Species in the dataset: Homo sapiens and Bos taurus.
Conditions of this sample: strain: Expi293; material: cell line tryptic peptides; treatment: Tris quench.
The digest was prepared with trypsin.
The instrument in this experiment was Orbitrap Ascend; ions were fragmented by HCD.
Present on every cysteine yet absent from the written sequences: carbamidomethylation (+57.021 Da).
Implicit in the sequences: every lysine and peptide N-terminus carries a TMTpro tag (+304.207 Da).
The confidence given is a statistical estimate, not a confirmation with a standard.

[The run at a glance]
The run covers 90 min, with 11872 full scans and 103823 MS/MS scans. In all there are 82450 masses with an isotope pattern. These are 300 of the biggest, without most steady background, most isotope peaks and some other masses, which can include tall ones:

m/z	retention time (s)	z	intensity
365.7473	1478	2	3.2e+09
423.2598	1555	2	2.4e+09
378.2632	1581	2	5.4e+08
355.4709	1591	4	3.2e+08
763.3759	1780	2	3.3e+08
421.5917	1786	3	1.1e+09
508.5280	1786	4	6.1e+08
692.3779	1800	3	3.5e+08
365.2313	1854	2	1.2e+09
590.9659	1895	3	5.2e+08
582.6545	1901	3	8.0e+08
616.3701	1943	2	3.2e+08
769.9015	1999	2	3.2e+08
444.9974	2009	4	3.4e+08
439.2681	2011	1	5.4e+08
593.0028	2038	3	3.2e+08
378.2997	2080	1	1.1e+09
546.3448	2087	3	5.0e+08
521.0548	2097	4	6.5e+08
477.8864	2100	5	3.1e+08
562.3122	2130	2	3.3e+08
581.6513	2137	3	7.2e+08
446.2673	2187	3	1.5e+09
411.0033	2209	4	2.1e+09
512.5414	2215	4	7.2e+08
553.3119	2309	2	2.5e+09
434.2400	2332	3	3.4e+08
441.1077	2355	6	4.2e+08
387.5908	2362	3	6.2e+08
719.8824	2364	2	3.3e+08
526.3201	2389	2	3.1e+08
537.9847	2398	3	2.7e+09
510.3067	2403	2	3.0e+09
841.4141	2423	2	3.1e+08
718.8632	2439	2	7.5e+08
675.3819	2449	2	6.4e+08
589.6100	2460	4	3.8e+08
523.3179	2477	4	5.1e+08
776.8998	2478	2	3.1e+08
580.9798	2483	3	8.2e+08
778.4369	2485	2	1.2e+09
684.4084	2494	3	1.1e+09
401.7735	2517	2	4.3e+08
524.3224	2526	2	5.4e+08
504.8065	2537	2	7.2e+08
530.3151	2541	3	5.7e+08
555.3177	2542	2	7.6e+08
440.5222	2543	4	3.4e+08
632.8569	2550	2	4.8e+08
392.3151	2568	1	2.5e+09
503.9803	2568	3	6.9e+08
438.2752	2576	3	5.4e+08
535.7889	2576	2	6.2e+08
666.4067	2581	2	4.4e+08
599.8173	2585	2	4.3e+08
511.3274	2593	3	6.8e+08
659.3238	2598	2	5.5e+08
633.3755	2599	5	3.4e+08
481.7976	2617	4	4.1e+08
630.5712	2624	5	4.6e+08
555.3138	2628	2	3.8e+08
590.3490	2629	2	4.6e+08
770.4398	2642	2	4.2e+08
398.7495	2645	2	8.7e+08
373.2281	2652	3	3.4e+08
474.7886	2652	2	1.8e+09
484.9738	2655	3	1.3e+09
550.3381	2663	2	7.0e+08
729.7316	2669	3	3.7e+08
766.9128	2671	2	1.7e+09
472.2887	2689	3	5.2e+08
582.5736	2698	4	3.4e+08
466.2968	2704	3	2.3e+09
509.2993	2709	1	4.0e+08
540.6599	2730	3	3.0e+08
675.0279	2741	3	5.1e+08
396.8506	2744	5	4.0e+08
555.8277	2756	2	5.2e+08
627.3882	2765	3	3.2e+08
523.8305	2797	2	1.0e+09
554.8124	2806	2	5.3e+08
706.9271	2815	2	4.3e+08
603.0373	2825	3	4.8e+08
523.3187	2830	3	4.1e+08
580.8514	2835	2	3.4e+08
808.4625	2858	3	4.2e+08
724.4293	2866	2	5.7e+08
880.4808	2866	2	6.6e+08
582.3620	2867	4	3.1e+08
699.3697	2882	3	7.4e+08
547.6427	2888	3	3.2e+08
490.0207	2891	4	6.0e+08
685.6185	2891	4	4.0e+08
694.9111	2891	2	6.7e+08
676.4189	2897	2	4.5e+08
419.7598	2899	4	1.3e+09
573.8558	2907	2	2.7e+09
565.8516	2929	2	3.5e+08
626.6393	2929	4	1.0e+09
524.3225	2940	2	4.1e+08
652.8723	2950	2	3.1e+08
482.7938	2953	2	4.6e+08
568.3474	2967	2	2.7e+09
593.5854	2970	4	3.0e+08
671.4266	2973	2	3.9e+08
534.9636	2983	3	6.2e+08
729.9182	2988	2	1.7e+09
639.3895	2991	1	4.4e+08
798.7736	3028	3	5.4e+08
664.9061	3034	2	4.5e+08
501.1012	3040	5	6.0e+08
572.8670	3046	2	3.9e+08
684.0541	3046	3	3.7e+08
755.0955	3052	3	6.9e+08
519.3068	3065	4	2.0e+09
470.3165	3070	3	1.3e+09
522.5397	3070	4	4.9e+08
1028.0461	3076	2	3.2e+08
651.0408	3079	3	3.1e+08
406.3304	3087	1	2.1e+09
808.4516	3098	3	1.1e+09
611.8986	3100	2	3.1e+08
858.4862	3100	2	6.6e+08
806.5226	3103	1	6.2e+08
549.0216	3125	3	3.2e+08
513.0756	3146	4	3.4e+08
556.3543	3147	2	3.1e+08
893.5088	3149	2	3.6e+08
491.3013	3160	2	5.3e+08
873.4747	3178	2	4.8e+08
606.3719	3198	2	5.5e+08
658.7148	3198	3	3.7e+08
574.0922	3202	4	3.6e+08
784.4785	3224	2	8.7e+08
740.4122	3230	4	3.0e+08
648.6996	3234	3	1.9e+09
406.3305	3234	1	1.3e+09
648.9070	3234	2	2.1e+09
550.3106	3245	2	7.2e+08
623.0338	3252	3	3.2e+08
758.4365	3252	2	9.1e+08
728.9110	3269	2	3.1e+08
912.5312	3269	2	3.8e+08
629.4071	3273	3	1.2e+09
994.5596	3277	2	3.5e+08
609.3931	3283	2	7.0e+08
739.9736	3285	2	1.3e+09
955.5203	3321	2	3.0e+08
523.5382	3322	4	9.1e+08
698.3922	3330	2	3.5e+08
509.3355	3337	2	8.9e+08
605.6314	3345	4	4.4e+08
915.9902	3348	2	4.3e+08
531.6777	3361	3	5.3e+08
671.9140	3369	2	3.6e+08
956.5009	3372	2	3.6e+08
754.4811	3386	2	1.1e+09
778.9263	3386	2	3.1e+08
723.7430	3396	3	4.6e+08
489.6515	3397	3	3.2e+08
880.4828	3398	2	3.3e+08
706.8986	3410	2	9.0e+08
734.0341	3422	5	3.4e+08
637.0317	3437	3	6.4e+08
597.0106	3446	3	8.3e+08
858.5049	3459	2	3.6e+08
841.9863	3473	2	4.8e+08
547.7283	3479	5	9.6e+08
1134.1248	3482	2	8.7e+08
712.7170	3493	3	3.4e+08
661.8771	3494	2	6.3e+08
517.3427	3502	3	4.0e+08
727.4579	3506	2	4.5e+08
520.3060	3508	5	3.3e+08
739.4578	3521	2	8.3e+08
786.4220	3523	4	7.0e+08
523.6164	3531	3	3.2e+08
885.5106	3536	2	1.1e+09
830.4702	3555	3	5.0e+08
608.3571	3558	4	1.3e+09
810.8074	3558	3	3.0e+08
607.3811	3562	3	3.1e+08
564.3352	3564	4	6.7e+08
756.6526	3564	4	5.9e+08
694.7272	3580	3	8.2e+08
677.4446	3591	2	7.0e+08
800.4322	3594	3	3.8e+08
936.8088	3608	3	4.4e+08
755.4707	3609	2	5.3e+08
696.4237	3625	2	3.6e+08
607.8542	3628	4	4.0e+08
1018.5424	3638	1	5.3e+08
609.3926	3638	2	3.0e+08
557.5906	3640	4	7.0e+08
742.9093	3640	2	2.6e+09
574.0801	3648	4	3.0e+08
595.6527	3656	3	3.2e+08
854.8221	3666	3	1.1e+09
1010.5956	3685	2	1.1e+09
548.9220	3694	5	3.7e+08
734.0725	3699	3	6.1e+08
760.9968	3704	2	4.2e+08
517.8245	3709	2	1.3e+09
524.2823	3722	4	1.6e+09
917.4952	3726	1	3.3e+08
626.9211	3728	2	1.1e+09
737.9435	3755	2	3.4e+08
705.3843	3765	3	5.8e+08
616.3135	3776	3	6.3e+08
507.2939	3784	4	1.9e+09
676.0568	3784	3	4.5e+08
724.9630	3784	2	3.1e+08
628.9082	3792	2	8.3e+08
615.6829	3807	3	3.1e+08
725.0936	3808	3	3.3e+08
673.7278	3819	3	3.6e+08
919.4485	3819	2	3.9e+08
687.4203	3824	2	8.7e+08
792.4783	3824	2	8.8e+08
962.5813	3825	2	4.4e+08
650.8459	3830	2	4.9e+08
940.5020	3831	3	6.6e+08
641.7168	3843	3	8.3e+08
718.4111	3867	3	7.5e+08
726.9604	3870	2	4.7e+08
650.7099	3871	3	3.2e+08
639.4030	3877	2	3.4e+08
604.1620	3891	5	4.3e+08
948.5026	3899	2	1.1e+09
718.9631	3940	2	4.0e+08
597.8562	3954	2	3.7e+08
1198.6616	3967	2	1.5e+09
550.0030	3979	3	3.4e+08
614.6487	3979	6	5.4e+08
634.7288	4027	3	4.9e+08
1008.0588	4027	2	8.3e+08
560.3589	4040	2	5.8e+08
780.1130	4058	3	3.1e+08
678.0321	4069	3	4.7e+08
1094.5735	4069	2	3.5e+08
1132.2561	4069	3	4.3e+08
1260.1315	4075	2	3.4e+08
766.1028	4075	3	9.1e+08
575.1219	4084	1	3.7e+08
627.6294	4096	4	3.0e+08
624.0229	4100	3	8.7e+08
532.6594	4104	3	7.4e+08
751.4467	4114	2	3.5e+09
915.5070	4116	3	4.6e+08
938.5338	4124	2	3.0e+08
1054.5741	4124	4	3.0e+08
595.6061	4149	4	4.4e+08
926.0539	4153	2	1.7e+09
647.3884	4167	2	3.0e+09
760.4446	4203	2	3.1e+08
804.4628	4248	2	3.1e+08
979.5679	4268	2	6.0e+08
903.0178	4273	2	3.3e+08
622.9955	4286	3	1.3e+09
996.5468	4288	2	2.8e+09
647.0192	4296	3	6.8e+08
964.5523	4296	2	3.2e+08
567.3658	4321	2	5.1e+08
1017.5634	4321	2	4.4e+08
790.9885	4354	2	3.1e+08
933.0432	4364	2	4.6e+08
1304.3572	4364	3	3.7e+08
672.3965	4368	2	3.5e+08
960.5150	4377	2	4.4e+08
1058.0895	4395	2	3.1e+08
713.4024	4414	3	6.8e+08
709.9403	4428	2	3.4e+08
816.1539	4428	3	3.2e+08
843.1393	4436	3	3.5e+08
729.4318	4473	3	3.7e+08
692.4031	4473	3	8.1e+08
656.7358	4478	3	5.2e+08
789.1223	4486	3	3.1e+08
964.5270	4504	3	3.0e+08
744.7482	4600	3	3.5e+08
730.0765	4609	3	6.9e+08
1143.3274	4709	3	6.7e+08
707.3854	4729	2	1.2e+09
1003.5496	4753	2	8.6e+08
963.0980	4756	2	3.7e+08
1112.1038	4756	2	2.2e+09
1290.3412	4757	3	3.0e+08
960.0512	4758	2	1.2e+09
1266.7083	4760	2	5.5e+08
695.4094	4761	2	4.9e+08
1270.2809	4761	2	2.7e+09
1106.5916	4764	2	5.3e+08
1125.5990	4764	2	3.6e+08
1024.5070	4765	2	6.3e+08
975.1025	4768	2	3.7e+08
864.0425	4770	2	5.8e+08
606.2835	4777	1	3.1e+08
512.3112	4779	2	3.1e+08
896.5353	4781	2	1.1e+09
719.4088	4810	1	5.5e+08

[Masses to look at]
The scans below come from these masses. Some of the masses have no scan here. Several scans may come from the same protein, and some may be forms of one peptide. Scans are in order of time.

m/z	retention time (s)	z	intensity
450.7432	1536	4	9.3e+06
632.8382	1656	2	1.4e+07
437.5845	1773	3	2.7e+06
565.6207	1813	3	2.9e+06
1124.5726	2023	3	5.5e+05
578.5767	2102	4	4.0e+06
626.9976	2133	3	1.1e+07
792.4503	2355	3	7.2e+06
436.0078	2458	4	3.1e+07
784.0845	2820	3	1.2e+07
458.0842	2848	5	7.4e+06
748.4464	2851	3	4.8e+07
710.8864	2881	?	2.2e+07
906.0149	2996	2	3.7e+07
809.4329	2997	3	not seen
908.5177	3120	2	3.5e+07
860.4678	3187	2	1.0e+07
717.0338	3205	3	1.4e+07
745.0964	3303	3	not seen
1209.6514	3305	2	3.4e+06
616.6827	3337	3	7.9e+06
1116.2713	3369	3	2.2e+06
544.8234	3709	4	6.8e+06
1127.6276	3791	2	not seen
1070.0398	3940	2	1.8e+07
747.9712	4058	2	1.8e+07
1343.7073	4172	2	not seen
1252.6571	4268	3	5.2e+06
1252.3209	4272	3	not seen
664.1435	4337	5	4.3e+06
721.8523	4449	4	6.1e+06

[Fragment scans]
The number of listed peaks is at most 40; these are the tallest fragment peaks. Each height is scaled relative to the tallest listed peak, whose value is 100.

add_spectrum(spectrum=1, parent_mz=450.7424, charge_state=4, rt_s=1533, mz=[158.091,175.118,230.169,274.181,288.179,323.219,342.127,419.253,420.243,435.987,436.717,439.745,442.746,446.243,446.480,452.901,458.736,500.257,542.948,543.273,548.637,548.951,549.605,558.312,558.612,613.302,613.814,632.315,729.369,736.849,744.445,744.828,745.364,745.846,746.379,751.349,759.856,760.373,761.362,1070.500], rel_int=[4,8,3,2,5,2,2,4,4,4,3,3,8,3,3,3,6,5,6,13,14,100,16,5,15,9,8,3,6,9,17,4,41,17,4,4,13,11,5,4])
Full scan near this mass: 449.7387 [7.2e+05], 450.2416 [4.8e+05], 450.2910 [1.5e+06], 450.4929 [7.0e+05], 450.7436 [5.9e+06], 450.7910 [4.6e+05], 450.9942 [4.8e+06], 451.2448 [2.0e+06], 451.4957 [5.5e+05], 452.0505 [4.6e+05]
Peptide: no reliable match

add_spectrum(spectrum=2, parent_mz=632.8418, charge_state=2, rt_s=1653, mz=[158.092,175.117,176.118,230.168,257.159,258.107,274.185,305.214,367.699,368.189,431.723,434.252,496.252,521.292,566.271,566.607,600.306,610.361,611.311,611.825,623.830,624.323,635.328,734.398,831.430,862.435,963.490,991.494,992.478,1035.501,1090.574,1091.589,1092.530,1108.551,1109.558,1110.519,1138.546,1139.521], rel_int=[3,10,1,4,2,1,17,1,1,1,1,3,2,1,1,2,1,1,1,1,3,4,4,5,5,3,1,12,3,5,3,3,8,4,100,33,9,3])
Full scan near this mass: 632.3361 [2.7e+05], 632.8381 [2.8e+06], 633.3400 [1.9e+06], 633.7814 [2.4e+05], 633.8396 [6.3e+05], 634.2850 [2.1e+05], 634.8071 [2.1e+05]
Peptide: ESNVQEVR, 0.99
What each peak is:
y1: 175.117
y2: 274.185
y7: 831.430
b1: 434.252
b2: 521.292
b3: 635.328
b4: 734.398
b6: 991.494
b7: 1090.574
y1-NH3: 158.092
y2-NH3: 257.159
p-H2O²⁺: 623.830
p-NH3²⁺: 624.323
tag ion: 305.214

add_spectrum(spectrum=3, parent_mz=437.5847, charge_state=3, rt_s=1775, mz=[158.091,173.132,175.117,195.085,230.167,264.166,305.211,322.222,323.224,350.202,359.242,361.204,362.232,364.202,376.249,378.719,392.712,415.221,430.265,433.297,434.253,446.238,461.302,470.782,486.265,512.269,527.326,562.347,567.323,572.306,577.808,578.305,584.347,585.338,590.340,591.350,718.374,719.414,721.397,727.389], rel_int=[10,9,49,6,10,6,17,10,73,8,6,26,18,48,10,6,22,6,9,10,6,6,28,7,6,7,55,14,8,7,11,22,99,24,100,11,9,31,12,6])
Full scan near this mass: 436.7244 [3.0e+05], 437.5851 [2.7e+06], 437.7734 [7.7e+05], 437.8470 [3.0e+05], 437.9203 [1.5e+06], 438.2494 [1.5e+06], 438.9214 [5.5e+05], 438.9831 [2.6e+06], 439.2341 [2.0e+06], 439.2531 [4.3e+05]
Peptide: GVEHGPAAIR, 0.99
What each peak is:
y1: 175.117
y3: 359.242
y4: 430.265
y5: 527.326
y5²⁺: 264.166
y6: 584.347
y7: 721.397
y7²⁺: 361.204
b1: 362.232
b2: 461.302
b3: 590.340
b4: 727.389
b4²⁺: 364.202
b5²⁺: 392.712
b8²⁺: 512.269
y1-NH3: 158.091
y6-NH3: 567.323
a2: 433.297
a3: 562.347
HG internal: 195.085
tag ion: 305.211

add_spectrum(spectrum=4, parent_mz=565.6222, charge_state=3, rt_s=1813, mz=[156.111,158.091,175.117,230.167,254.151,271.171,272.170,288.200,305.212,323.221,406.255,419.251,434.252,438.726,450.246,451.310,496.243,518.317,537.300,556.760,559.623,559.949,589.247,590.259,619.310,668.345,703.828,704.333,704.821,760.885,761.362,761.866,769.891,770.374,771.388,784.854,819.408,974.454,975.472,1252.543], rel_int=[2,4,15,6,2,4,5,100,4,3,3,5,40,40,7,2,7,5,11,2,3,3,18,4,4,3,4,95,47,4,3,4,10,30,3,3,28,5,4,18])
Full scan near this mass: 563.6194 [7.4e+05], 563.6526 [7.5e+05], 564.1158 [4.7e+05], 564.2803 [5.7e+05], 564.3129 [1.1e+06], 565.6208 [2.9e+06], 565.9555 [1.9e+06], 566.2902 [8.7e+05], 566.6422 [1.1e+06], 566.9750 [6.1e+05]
Peptide: NVADDTRSEDLR, 0.99
What each peak is:
y1: 175.117
y2: 288.200
y5: 619.310
y7²⁺: 438.726
y8²⁺: 496.243
b1: 419.251
b2: 518.317
b5: 819.408
b10²⁺: 704.333
b11²⁺: 760.885
y1-NH3: 158.091
y2-NH3: 271.171
y8-NH3: 974.454
p-H2O³⁺: 559.623
p-NH3³⁺: 559.949
tag ion: 305.212

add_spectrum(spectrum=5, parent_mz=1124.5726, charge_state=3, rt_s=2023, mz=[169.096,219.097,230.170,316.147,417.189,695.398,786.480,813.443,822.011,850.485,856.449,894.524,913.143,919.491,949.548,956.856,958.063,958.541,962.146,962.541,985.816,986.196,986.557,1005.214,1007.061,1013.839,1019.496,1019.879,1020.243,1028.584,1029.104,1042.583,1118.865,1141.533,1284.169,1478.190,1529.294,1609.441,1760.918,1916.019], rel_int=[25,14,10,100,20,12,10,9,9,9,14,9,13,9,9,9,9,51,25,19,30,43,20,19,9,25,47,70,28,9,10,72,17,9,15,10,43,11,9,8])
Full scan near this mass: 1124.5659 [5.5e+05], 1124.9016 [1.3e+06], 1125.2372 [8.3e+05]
Peptide: SKEGKEAGSEPAPEQESTEATPAE, 0.90
What each peak is:
y2: 219.097
y3: 316.147
y4: 417.189
b6²⁺: 786.480
b7²⁺: 822.011
b10²⁺: 958.541
b11²⁺: 1007.061
b12²⁺: 1042.583
b16²⁺: 1284.169
b10-H2O²⁺: 949.548

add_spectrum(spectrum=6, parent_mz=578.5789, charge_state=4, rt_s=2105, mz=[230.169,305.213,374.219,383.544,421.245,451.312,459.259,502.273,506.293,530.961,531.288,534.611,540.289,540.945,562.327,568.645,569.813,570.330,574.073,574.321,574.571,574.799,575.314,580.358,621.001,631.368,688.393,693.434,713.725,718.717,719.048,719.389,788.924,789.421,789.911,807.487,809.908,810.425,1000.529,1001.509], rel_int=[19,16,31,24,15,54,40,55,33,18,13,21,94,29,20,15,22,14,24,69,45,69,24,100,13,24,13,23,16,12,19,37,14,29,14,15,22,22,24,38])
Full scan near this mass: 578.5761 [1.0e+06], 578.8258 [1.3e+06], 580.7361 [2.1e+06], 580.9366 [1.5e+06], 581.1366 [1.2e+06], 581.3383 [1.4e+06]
Peptide: KNCHLNENIEK, 0.95
What each peak is:
y1: 451.312
y2: 580.358
y3: 693.434
y4: 807.487
b3²⁺: 506.293
b4³⁺: 383.544
b5²⁺: 631.368
b5³⁺: 421.245
b6²⁺: 688.393
b6³⁺: 459.259
b7³⁺: 502.273
b8³⁺: 540.289
b10³⁺: 621.001
p-H2O⁴⁺: 574.073
p-NH3⁴⁺: 574.321
tag ion: 305.213
p-NH3⁴⁺ 13C: 574.571

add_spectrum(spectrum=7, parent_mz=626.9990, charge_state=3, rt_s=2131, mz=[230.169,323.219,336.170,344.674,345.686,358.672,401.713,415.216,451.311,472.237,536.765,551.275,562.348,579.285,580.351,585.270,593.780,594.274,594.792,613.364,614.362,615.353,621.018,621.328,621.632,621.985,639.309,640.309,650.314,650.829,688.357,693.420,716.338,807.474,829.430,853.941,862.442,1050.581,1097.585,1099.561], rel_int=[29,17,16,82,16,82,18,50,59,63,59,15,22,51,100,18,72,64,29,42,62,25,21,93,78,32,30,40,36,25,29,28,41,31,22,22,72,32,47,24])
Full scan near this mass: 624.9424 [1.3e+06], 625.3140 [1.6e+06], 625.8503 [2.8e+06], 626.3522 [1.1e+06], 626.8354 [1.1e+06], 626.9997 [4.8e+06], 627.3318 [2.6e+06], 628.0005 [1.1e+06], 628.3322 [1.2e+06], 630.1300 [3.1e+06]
Relative to scan 6, the neutral mass is about 432.31 Da lighter. Shared peaks include that scan's y1, y2 and y4. Shifted by that mass, divided by the ion's charge: scan 6's b5²⁺ to 415.216 (b4²⁺ here), b6²⁺ to 472.237 (b5²⁺ here).
Peptide: NCHLNENIEK, 0.99
What each peak is:
y1: 451.311
y2: 580.351
y4: 807.474
y6: 1050.581
b2: 579.285
b3: 716.338
b3²⁺: 358.672
b4: 829.430
b4²⁺: 415.216
b5²⁺: 472.237
b6²⁺: 536.765
b7²⁺: 593.780
b8²⁺: 650.314
y2-H2O: 562.348
b7-NH3²⁺: 585.270
a3: 688.357
p-NH3³⁺: 621.328

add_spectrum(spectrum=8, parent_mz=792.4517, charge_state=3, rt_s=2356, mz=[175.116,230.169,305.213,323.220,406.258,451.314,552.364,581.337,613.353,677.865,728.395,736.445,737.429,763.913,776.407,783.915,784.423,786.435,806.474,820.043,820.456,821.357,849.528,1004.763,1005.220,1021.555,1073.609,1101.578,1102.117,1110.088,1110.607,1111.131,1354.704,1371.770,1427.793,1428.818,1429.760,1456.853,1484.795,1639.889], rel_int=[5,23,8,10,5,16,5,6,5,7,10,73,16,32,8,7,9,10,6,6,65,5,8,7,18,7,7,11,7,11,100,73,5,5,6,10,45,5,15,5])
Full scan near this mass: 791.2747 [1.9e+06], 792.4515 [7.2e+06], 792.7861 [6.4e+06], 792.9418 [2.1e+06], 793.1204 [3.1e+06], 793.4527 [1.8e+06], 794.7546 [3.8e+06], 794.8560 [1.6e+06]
Peptide: TGNSEKETALPSTK, 0.99
What each peak is:
y1: 451.314
y2: 552.364
y4: 736.445
y5: 849.528
b1: 406.258
b6²⁺: 613.353
b7²⁺: 677.865
b8²⁺: 728.395
b9²⁺: 763.913
b10: 1639.889
b10²⁺: 820.456
p-H2O³⁺: 786.435
tag ion: 305.213

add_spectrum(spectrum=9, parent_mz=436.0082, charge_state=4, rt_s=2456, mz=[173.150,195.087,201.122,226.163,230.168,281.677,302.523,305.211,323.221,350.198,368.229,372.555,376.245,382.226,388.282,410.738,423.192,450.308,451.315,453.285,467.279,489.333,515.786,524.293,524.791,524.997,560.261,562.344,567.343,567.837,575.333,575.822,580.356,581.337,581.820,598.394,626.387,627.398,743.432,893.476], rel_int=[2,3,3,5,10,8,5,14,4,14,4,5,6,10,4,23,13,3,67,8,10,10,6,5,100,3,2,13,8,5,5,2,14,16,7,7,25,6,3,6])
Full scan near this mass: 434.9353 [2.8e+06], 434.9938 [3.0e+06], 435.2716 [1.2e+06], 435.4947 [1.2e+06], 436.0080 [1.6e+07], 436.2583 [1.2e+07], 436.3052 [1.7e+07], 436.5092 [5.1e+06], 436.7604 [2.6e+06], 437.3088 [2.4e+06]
Peptide: ALHHGIDLEK, 0.99
What each peak is:
y1: 451.315
y1²⁺: 226.163
y2: 580.356
y7³⁺: 372.555
b1: 376.245
b2: 489.333
b3: 626.387
b4²⁺: 382.226
b5²⁺: 410.738
b6²⁺: 467.279
b7²⁺: 524.791
b7³⁺: 350.198
b8²⁺: 581.337
y2-H2O: 562.344
y2-H2O²⁺: 281.677
b7-H2O²⁺: 515.786
a3: 598.394
HG internal: 195.087
HGID internal: 423.192
tag ion: 305.211

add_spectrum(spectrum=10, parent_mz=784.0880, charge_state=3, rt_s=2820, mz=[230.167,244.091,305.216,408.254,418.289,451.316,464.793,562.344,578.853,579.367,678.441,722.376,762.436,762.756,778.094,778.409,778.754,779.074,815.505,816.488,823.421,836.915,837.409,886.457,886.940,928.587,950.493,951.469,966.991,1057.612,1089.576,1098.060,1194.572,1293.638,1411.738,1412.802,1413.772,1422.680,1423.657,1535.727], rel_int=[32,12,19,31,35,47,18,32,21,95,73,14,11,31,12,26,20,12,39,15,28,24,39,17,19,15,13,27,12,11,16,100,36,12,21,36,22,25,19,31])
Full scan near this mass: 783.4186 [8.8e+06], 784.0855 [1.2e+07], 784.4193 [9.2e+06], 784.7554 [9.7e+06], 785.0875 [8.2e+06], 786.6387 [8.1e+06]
Peptide: IGSCTQQDVELHVQK, 0.99
What each peak is:
y1: 451.316
y2: 579.367
y3: 678.441
y4: 815.505
y4²⁺: 408.254
y5: 928.587
y5²⁺: 464.793
y6: 1057.612
y7²⁺: 578.853
y14²⁺: 966.991
b3: 562.344
b4: 722.376
b5: 823.421
b8: 1194.572
b9: 1293.638
b10: 1422.680
b12²⁺: 836.915
b13²⁺: 886.457
b14²⁺: 950.493
p-H2O³⁺: 778.094
p-NH3³⁺: 778.409
QD internal: 244.091
tag ion: 305.216
b12²⁺ 13C: 837.409

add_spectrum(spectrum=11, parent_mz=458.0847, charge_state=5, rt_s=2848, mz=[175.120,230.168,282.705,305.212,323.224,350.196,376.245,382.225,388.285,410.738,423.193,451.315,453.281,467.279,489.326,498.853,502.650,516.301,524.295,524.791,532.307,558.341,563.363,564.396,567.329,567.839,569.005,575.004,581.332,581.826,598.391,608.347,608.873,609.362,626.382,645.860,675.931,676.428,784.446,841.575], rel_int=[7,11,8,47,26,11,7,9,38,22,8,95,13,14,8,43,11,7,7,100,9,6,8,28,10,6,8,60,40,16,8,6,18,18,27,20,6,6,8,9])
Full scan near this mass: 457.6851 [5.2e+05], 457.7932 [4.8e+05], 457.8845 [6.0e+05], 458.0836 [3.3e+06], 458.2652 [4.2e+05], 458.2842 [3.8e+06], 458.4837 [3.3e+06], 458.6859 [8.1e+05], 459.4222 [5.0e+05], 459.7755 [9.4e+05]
Against scan 9, the neutral mass is about 545.38 Da heavier. Recurring here: scan 9's b3, b4²⁺, b5²⁺, b6²⁺, b7²⁺, b7³⁺, b8²⁺ and y1. Moved by the same mass, divided by the ion's charge: that scan's y1²⁺ to 498.853 (y3²⁺ here).
Peptide: ALHHGIDLEKIK, 0.99
What each peak is:
y1: 451.315
y2: 564.396
y2²⁺: 282.705
y3²⁺: 498.853
y4²⁺: 563.363
b1: 376.245
b2: 489.326
b3: 626.382
b4²⁺: 382.225
b5²⁺: 410.738
b6²⁺: 467.279
b7²⁺: 524.791
b7³⁺: 350.196
b8²⁺: 581.332
b9²⁺: 645.860
b10³⁺: 575.004
a3: 598.391
HGID internal: 423.193
tag ion: 305.212

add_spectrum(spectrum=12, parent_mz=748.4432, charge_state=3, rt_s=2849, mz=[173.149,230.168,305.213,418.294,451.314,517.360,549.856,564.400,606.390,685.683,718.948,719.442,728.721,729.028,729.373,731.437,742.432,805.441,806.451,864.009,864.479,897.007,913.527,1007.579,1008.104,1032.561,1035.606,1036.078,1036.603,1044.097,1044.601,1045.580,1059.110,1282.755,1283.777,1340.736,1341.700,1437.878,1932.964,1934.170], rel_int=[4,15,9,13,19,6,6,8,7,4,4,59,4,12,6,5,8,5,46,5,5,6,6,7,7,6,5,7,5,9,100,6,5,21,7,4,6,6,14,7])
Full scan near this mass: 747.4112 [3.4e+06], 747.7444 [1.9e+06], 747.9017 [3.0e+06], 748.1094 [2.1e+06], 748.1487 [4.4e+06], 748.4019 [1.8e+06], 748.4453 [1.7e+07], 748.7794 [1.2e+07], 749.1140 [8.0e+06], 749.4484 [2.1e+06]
Peptide: LVSSDPEINTKK, 0.99
What each peak is:
y1: 451.314
y4²⁺: 549.856
y5²⁺: 606.390
y7: 1437.878
y7²⁺: 719.442
y11²⁺: 913.527
b1: 418.294
b2: 517.360
b5: 806.451
b7: 1032.561
b11²⁺: 897.007
p-H2O³⁺: 742.432
tag ion: 305.213

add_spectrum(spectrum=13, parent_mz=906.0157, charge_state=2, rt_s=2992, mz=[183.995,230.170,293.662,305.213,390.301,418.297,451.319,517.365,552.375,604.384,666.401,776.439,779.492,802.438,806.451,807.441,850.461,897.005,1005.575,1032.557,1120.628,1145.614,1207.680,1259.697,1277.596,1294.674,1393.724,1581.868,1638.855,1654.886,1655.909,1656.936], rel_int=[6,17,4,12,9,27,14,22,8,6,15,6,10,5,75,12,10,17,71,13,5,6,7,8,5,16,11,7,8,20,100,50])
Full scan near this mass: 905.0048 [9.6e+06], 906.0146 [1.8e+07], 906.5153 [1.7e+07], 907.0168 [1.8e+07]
Relative to scan 12, the neutral mass is about 432.29 Da lighter. Recurring here: that scan's b1, b2, b5, b7 and y1. Moved by the same mass: that scan's y7 to 1005.575 (y6 here).
Peptide: LVSSDPEINTK, 0.99
What each peak is:
y1: 451.319
y2: 552.375
y3: 666.401
y4: 779.492
y6: 1005.575
y7: 1120.628
y9: 1294.674
y10: 1393.724
b1: 418.297
b2: 517.365
b5: 806.451
b7: 1032.557
b9: 1259.697
a1: 390.301
p-H2O²⁺: 897.005
tag ion: 305.213

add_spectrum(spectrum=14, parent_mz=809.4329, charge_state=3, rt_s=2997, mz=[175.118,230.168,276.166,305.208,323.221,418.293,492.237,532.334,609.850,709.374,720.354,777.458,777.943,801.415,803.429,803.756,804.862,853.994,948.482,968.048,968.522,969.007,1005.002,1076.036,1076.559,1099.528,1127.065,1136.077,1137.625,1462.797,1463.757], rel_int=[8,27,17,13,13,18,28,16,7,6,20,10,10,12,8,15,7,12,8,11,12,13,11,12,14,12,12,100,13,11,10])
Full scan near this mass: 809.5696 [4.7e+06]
Peptide: INPENSKLSDLDSETR, 0.90
What each peak is:
y1: 175.118
y2: 276.166
y4: 492.237
y6: 720.354
y15²⁺: 1005.002
b1: 418.293
b2: 532.334
b10²⁺: 853.994
b12²⁺: 968.048
p-H2O³⁺: 803.429
p-NH3³⁺: 803.756

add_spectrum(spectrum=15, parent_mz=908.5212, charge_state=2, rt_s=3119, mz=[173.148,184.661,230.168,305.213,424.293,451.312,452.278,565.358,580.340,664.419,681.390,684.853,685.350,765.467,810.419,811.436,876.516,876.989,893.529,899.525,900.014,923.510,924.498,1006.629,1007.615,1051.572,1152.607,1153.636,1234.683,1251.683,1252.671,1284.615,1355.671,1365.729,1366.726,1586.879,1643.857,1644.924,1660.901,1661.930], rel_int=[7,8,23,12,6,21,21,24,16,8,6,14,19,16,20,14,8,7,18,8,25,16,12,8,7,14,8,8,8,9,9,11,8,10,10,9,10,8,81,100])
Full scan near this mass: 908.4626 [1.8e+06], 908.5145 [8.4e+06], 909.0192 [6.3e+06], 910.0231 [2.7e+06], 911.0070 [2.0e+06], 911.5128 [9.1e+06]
Peptide: FQTEIQTVNK, 0.99
What each peak is:
y1: 451.312
y2: 565.358
y3: 664.419
y4: 765.467
y5: 893.529
y6: 1006.629
b1: 452.278
b2: 580.340
b3: 681.390
b4: 810.419
b5: 923.510
b6: 1051.572
b7: 1152.607
b8: 1251.683
b9: 1365.729
y5-NH3: 876.516
b8-NH3: 1234.683
a1: 424.293
p-H2O²⁺: 899.525
p-NH3²⁺: 900.014
tag ion: 305.213
b9 13C: 1366.726

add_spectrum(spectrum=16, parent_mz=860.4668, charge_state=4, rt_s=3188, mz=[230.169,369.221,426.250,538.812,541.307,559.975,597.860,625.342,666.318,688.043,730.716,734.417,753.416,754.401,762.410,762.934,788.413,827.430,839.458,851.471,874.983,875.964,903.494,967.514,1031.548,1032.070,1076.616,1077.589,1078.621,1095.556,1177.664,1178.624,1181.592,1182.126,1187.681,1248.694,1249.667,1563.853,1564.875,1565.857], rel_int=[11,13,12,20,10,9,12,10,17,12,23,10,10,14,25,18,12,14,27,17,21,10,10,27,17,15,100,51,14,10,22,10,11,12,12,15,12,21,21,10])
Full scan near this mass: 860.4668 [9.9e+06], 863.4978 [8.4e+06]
Peptide: QRHELLLGAGSGPGAGQQQATPGALLQAGPPR via the M+1 peak, 0.90
What each peak is:
y3: 369.221
y4: 426.250
y6: 625.342
y11: 1076.616
y11²⁺: 538.812
y12: 1177.664
y13: 1248.694
b7²⁺: 597.860
b14²⁺: 839.458
b14³⁺: 559.975
b15²⁺: 874.983
b16²⁺: 903.494
b17²⁺: 967.514
b18²⁺: 1031.548
b18³⁺: 688.043
b19³⁺: 730.716
b20³⁺: 754.401
b12-H2O²⁺: 753.416
b23-H2O²⁺: 1249.667

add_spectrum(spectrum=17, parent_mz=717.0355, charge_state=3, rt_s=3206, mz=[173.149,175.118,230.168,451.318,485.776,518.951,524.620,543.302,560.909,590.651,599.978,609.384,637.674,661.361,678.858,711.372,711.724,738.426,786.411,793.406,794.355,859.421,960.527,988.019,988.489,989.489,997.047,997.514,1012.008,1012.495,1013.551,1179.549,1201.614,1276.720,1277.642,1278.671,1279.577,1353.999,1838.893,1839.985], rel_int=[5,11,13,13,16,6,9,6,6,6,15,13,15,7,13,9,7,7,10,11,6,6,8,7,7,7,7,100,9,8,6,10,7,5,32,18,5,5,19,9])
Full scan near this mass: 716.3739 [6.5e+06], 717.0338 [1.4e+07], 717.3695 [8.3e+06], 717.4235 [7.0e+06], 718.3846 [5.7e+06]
Peptide: EIMDAAEDYAKER, 0.90
What each peak is:
y1: 175.118
y5²⁺: 485.776
y6²⁺: 543.302
y9²⁺: 678.858
b4: 793.406
b8: 1179.549
b12²⁺: 988.019
p-NH3³⁺: 711.372

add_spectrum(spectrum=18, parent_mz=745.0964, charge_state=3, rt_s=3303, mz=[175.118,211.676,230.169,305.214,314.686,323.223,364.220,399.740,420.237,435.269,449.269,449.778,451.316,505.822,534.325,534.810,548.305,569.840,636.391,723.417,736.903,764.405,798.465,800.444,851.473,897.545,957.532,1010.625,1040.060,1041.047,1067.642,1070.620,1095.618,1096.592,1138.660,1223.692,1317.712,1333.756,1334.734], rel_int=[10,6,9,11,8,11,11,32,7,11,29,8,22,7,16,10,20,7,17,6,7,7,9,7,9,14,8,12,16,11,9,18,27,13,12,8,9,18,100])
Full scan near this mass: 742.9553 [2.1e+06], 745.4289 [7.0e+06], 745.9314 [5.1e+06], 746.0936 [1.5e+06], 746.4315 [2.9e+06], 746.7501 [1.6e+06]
Peptide: VHSVAVIGAPFSQGQK, 0.99
What each peak is:
y1: 451.316
y3: 636.391
y5: 851.473
y7: 1095.618
y7²⁺: 548.305
y9: 1223.692
b3²⁺: 314.686
b4²⁺: 364.220
b5: 798.465
b5²⁺: 399.740
b6: 897.545
b6²⁺: 449.269
b7: 1010.625
b7²⁺: 505.822
b8: 1067.642
b8²⁺: 534.325
b9: 1138.660
b9²⁺: 569.840
tag ion: 305.214

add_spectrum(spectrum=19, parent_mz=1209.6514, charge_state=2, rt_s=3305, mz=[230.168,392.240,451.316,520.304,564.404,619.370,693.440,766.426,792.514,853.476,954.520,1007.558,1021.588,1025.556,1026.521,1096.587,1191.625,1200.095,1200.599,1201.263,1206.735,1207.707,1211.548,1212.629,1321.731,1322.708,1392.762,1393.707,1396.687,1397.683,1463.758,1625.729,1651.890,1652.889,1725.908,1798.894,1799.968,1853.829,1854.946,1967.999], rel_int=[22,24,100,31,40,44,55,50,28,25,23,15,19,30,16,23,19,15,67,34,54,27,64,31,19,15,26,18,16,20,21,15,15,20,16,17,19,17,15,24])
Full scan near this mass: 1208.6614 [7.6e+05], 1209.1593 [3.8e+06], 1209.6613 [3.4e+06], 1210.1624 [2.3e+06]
Peptide: SQVFSTAADGQTQVEIK via the M+1 peak, 0.90
What each peak is:
y1: 451.316
y2: 564.404
y3: 693.440
y4: 792.514
y9: 1321.731
y10: 1392.762
y13: 1651.890
b1: 392.240
b2: 520.304
b3: 619.370
b5: 853.476
b6: 954.520
b7: 1025.556
b8: 1096.587
b11: 1396.687
b7-H2O: 1007.558
b11 13C: 1397.683
y13 13C: 1652.889

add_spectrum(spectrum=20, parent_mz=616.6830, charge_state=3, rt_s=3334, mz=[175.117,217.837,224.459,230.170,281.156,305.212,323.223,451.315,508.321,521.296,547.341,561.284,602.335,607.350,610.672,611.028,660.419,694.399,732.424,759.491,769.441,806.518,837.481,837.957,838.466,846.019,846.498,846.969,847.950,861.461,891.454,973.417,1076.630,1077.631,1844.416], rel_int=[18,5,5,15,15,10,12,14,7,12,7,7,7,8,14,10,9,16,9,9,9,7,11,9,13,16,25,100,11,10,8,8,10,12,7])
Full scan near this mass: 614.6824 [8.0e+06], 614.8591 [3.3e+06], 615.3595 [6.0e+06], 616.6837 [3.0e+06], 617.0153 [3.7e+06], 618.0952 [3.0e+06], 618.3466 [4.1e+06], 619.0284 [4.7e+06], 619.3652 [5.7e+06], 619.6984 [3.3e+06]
Peptide: IEIVVVGTGDRTER, 0.90
What each peak is:
y1: 175.117
y4²⁺: 281.156
b2: 547.341
b3: 660.419
b4: 759.491
b13²⁺: 837.481
p-H2O³⁺: 610.672
tag ion: 305.212

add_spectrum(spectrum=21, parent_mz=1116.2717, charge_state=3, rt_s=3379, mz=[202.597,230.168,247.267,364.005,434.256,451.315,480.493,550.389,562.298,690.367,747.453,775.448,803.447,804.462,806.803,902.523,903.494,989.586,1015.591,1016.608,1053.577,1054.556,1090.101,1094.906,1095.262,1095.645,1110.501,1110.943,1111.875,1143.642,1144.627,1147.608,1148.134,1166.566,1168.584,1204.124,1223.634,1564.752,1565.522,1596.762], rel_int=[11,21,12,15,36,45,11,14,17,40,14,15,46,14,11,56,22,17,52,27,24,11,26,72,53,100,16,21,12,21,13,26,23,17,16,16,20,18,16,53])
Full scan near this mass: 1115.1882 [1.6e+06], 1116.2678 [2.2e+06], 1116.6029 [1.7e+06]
Peptide: EQQIVIQSSGGLSKDDIENM[+15.9949]VK, 0.90
What each peak is:
y1: 451.315
y2: 550.389
y6: 1053.577
y7: 1168.584
b1: 434.256
b2: 562.298
b3: 690.367
b4: 803.447
b5: 902.523
b6: 1015.591
b7: 1143.642
b15²⁺: 1090.101
b16²⁺: 1147.608
y6-CH4SO: 989.586

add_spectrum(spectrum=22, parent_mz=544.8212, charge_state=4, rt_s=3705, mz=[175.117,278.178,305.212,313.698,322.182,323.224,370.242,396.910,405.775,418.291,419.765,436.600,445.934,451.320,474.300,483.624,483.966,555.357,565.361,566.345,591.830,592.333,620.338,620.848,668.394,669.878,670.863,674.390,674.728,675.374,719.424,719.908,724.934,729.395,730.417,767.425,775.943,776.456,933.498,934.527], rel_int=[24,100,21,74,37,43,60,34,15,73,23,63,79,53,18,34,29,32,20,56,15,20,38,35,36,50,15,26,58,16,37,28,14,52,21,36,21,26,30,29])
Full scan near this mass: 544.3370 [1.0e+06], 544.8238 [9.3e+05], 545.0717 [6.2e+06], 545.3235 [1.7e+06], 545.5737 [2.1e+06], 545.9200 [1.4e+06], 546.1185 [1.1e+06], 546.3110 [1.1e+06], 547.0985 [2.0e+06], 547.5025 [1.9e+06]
Peptide: LHALVVGPGLGRDDALLR, 0.90
What each peak is:
y1: 175.117
y11²⁺: 591.830
y12²⁺: 620.338
y13²⁺: 669.878
y14²⁺: 719.424
y15²⁺: 775.943
b1: 418.291
b2: 555.357
b2²⁺: 278.178
b3²⁺: 313.698
b4²⁺: 370.242
b5²⁺: 419.765
y15-NH3²⁺: 767.425
HAL internal: 322.182
tag ion: 305.212
y11²⁺ 13C: 592.333

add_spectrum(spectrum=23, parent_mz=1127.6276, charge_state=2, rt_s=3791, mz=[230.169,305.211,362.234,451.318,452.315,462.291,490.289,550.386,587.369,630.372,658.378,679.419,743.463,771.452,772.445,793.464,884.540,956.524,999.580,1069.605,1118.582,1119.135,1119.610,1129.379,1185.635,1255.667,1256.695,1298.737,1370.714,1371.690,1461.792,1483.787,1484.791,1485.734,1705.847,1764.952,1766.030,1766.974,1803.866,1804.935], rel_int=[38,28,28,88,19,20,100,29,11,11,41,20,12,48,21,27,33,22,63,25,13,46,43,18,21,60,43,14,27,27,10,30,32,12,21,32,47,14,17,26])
Peptide: GQPAIIDGELYNEVK, 0.99
What each peak is:
y1: 451.318
y2: 550.386
y3: 679.419
y4: 793.464
y5: 956.524
y6: 1069.605
y8: 1255.667
y9: 1370.714
y10: 1483.787
y13: 1764.952
b1: 362.234
b2: 490.289
b4: 658.378
b5: 771.452
b6: 884.540
b7: 999.580
b9: 1185.635
b10: 1298.737
b11: 1461.792
a2: 462.291
a5: 743.463
p-NH3²⁺: 1119.135
tag ion: 305.211
y10 13C: 1484.791

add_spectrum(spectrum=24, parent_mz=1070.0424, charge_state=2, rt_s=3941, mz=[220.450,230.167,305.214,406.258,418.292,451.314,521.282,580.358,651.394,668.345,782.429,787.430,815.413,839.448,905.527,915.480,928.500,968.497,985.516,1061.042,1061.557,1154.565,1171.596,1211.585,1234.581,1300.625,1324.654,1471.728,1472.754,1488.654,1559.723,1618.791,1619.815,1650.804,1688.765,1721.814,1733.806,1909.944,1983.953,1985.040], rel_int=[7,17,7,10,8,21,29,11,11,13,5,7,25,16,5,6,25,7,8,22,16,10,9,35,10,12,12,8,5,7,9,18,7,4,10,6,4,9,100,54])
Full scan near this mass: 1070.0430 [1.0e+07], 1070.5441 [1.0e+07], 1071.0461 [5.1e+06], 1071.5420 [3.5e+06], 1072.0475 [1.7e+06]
Peptide: TDFFIGGEEGMAEK, 0.99
What each peak is:
y1: 451.314
y2: 580.358
y3: 651.394
y4: 782.429
y5: 839.448
y6: 968.497
y8: 1154.565
y9: 1211.585
y10: 1324.654
y11: 1471.728
y12: 1618.791
y13: 1733.806
b1: 406.258
b2: 521.282
b3: 668.345
b4: 815.413
b5: 928.500
b6: 985.516
b8: 1171.596
b9: 1300.625
b12: 1559.723
b13: 1688.765
p-H2O²⁺: 1061.042

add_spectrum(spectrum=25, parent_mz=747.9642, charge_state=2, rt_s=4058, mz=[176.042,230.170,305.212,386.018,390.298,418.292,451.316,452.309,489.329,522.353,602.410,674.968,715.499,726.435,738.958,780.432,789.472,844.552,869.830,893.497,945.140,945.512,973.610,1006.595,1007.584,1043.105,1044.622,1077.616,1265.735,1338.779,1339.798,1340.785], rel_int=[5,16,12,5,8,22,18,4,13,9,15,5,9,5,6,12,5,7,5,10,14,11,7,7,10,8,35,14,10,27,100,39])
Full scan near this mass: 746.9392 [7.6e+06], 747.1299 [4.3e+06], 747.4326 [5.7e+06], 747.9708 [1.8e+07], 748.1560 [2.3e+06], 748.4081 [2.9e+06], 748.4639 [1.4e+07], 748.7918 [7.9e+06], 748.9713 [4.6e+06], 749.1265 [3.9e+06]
Peptide: IALLEEAK, 0.98
What each peak is:
y1: 451.316
y2: 522.353
y4: 780.432
y6: 1006.595
y7: 1077.616
b1: 418.292
b2: 489.329
b3: 602.410
b4: 715.499
b5: 844.552
b7: 1044.622
a1: 390.298
p-H2O²⁺: 738.958
tag ion: 305.212

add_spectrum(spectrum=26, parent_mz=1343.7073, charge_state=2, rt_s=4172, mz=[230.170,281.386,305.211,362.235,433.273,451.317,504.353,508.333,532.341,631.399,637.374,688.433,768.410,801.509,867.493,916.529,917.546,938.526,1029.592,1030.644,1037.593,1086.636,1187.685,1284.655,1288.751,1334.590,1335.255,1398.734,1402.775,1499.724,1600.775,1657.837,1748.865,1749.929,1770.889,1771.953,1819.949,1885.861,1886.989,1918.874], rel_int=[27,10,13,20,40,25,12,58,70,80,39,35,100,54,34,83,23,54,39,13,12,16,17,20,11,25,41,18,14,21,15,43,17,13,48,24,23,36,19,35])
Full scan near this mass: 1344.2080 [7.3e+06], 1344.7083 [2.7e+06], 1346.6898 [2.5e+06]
Peptide: GAVVGIDLGTTNSCVAVMEGK, 0.99
What each peak is:
y1: 451.317
y2: 508.333
y3: 637.374
y4: 768.410
y5: 867.493
y6: 938.526
y7: 1037.593
y9: 1284.655
y11: 1499.724
y12: 1600.775
y13: 1657.837
y14: 1770.889
b1: 362.235
b2: 433.273
b3: 532.341
b4: 631.399
b5: 688.433
b6: 801.509
b7: 916.529
b9: 1086.636
b10: 1187.685
b11: 1288.751
b12: 1402.775
b16: 1819.949
a3: 504.353
tag ion: 305.211

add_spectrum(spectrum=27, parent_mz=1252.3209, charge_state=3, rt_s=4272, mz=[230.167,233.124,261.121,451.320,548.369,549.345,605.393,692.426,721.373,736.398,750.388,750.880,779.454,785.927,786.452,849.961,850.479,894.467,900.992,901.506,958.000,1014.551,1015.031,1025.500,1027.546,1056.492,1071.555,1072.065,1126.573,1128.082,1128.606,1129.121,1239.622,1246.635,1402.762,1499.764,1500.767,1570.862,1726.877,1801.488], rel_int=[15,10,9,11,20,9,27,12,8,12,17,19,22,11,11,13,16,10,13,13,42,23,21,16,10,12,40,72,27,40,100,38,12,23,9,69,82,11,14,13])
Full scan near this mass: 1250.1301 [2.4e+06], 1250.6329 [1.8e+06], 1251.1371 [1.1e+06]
Peptide: AKCELSSSVQTDINLPYLTMDSSGPK via the M+1 peak, 0.65; alternatively AKCELSSSVQTDIN[+0.9840]LPYLTMDSSGPK, 0.25
What each peak is (top candidate):
y1: 451.320
y2: 548.369
y3: 605.393
y4: 692.426
y5: 779.454
y6: 894.467
y7: 1025.500
y8: 1126.573
y11: 1499.764
y11²⁺: 750.388
y13: 1726.877
b8²⁺: 736.398
b9: 1570.862
b9²⁺: 785.927
b10²⁺: 849.961
b12²⁺: 958.000
b13²⁺: 1014.551
b14²⁺: 1071.555
b14²⁺ 13C: 1072.065
y11 13C: 1500.767

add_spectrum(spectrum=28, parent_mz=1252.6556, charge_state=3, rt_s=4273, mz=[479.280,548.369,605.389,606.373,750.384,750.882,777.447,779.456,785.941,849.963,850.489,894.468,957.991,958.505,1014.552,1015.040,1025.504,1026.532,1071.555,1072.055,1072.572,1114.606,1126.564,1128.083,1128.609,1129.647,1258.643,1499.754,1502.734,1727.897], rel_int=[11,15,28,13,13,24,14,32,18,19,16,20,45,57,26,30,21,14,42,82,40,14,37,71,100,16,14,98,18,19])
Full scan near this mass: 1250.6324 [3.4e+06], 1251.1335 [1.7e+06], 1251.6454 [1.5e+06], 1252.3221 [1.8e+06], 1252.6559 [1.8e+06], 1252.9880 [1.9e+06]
Peptide: AKCELSSSVQTDIN[+0.9840]LPYLTMDSSGPK via the M+1 peak, 0.45; alternatively AKCELSSSVQTDINLPYLTMDSSGPK via the M+2 peak, 0.45
What each peak is (top candidate):
y2: 548.369
y3: 605.389
y5: 779.456
y6: 894.468
y7: 1025.504
y8: 1126.564
y11: 1499.754
y11²⁺: 750.384
y13: 1727.897
b9²⁺: 785.941
b10²⁺: 849.963
b12²⁺: 957.991
b13²⁺: 1014.552
b14²⁺: 1072.055
b15²⁺: 1128.609
b17²⁺: 1258.643
y11²⁺ 13C: 750.882

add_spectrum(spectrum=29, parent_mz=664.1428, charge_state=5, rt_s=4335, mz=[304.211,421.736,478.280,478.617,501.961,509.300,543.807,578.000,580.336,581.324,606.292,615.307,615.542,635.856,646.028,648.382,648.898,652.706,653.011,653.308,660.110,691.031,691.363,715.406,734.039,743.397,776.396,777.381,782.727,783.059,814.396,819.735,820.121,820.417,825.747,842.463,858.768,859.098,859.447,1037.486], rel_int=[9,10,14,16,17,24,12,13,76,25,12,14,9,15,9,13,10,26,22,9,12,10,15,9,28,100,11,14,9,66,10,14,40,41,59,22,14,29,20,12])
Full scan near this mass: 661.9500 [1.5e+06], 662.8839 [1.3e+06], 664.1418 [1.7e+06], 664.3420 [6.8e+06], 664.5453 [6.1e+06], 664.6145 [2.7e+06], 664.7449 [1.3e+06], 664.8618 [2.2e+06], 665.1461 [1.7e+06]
Peptide: GFAYVQFEDVRDAEDALHNLDRK, 0.90
What each peak is:
y2²⁺: 304.211
y15³⁺: 691.031
y16³⁺: 734.039
y17³⁺: 783.059
y18³⁺: 825.747
y19³⁺: 858.768
b2: 509.300
b3: 580.336
b4: 743.397
b5: 842.463
a4: 715.406
y15³⁺ 13C: 691.363
y19³⁺ 13C: 859.098

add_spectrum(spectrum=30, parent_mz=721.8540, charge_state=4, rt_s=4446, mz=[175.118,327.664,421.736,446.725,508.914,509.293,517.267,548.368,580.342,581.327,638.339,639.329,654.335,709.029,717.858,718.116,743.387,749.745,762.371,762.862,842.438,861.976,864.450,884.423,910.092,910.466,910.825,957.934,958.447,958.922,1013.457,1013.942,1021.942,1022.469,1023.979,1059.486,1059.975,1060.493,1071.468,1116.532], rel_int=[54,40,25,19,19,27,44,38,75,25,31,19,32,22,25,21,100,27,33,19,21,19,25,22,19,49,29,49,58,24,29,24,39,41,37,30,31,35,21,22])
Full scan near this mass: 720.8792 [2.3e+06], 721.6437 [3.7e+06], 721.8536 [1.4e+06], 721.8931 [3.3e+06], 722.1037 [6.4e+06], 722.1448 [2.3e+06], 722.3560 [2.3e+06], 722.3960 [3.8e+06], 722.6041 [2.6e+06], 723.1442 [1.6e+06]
Relative to scan 29, this peptide measures about 432.29 Da lighter. Shared peaks include scan 29's b2, b3 and b4.
Peptide: GFAYVQFEDVRDAEDALHNLDR, 0.90
What each peak is:
y1: 175.118
y4: 517.267
y5: 654.335
y5²⁺: 327.664
y13²⁺: 762.371
y15²⁺: 884.423
y16²⁺: 957.934
b2: 509.293
b3: 580.342
b4: 743.387
b15²⁺: 1023.979
b16²⁺: 1059.486
y17-NH3²⁺: 1013.457

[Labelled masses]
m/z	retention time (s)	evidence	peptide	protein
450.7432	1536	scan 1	unlabelled	-
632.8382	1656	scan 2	ESNVQEVR	PPP2CB (or a close relative)
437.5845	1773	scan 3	GVEHGPAAIR	ARG2
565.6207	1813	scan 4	NVADDTRSEDLR	SRSF10
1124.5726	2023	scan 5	SKEGKEAGSEPAPEQESTEATPAE	FIP1L1
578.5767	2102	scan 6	KNCHLNENIEK	IDI1
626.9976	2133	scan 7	NCHLNENIEK	IDI1 (or a close relative)
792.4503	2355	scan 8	TGNSEKETALPSTK	FIP1L1
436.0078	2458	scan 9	ALHHGIDLEK	DARS1
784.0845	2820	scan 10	IGSCTQQDVELHVQK	DARS1
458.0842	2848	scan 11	ALHHGIDLEKIK	DARS1
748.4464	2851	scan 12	LVSSDPEINTKK	NUDC
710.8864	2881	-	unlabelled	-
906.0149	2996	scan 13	LVSSDPEINTK	NUDC
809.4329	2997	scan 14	INPENSKLSDLDSETR	NUDC
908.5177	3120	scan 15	FQTEIQTVNK	DARS1
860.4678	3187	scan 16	QRHELLLGAGSGPGAGQQQATPGALLQAGPPR via the M+1 peak	SNRNP40
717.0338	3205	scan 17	EIMDAAEDYAKER	DARS1
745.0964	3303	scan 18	VHSVAVIGAPFSQGQK	ARG2
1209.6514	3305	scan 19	SQVFSTAADGQTQVEIK via the M+1 peak	HSPA9
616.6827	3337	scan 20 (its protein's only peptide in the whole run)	IEIVVVGTGDRTER	NDUFAF3 (rests on one peptide)
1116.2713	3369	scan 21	EQQIVIQSSGGLSKDDIENM[+15.9949]VK	HSPA9
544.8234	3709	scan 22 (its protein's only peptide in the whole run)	LHALVVGPGLGRDDALLR	NAXD (rests on one peptide)
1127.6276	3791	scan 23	GQPAIIDGELYNEVK	NUDC
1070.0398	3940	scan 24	TDFFIGGEEGMAEK	NUDC
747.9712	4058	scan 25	IALLEEAK	RDX (or a close relative)
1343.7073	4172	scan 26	GAVVGIDLGTTNSCVAVMEGK	HSPA9
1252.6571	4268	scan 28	AKCELSSSVQTDIN[+0.9840]LPYLTMDSSGPK via the M+1 peak (uncertain)	HSPA9
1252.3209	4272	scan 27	AKCELSSSVQTDINLPYLTMDSSGPK via the M+1 peak (modification uncertain)	HSPA9
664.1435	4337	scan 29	GFAYVQFEDVRDAEDALHNLDRK	SRSF10
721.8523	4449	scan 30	GFAYVQFEDVRDAEDALHNLDR	SRSF10

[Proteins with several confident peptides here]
- Scans 3 and 18: 2 peptides of Arginase-2, mitochondrial (ARG2, P78540). These scans cover residues 23-38 and 41-50 of its 354 residues.
- Scans 4, 29 and 30: 3 peptides of Serine/arginine-rich splicing factor 10 (SRSF10, O75494). These scans cover residues 16-27 and 52-74 of its 262 residues.
- Scans 5 and 8: 2 peptides of Pre-mRNA 3'-end-processing factor FIP1 (FIP1L1, Q6UN15). These scans cover residues 241-254 and 571-594 of its 594 residues.
- Scans 6 and 7: 2 peptides of Isopentenyl-diphosphate Delta-isomerase 1 (IDI1, Q13907). These scans cover residues 37-47 of its 227 residues. 1 of the peptides could also come from a close relative.
- Scans 9, 10, 11, 15 and 17: 5 peptides of Aspartate--tRNA ligase, cytoplasmic (DARS1, P14868). These scans cover residues 16-28, 127-141, 321-330 and 442-453 of its 501 residues.
- Scans 12, 13, 14, 23 and 24: 5 peptides of Nuclear migration protein nudC (NUDC, Q9Y266). These scans cover residues 40-53, 213-227 and 257-284 of its 331 residues.
- Scans 19, 21, 26, 27 and 28: 4 peptides of Stress-70 protein, mitochondrial (HSPA9, P38646). These scans cover residues 53-73, 315-340, 469-485 and 542-563 of its 679 residues.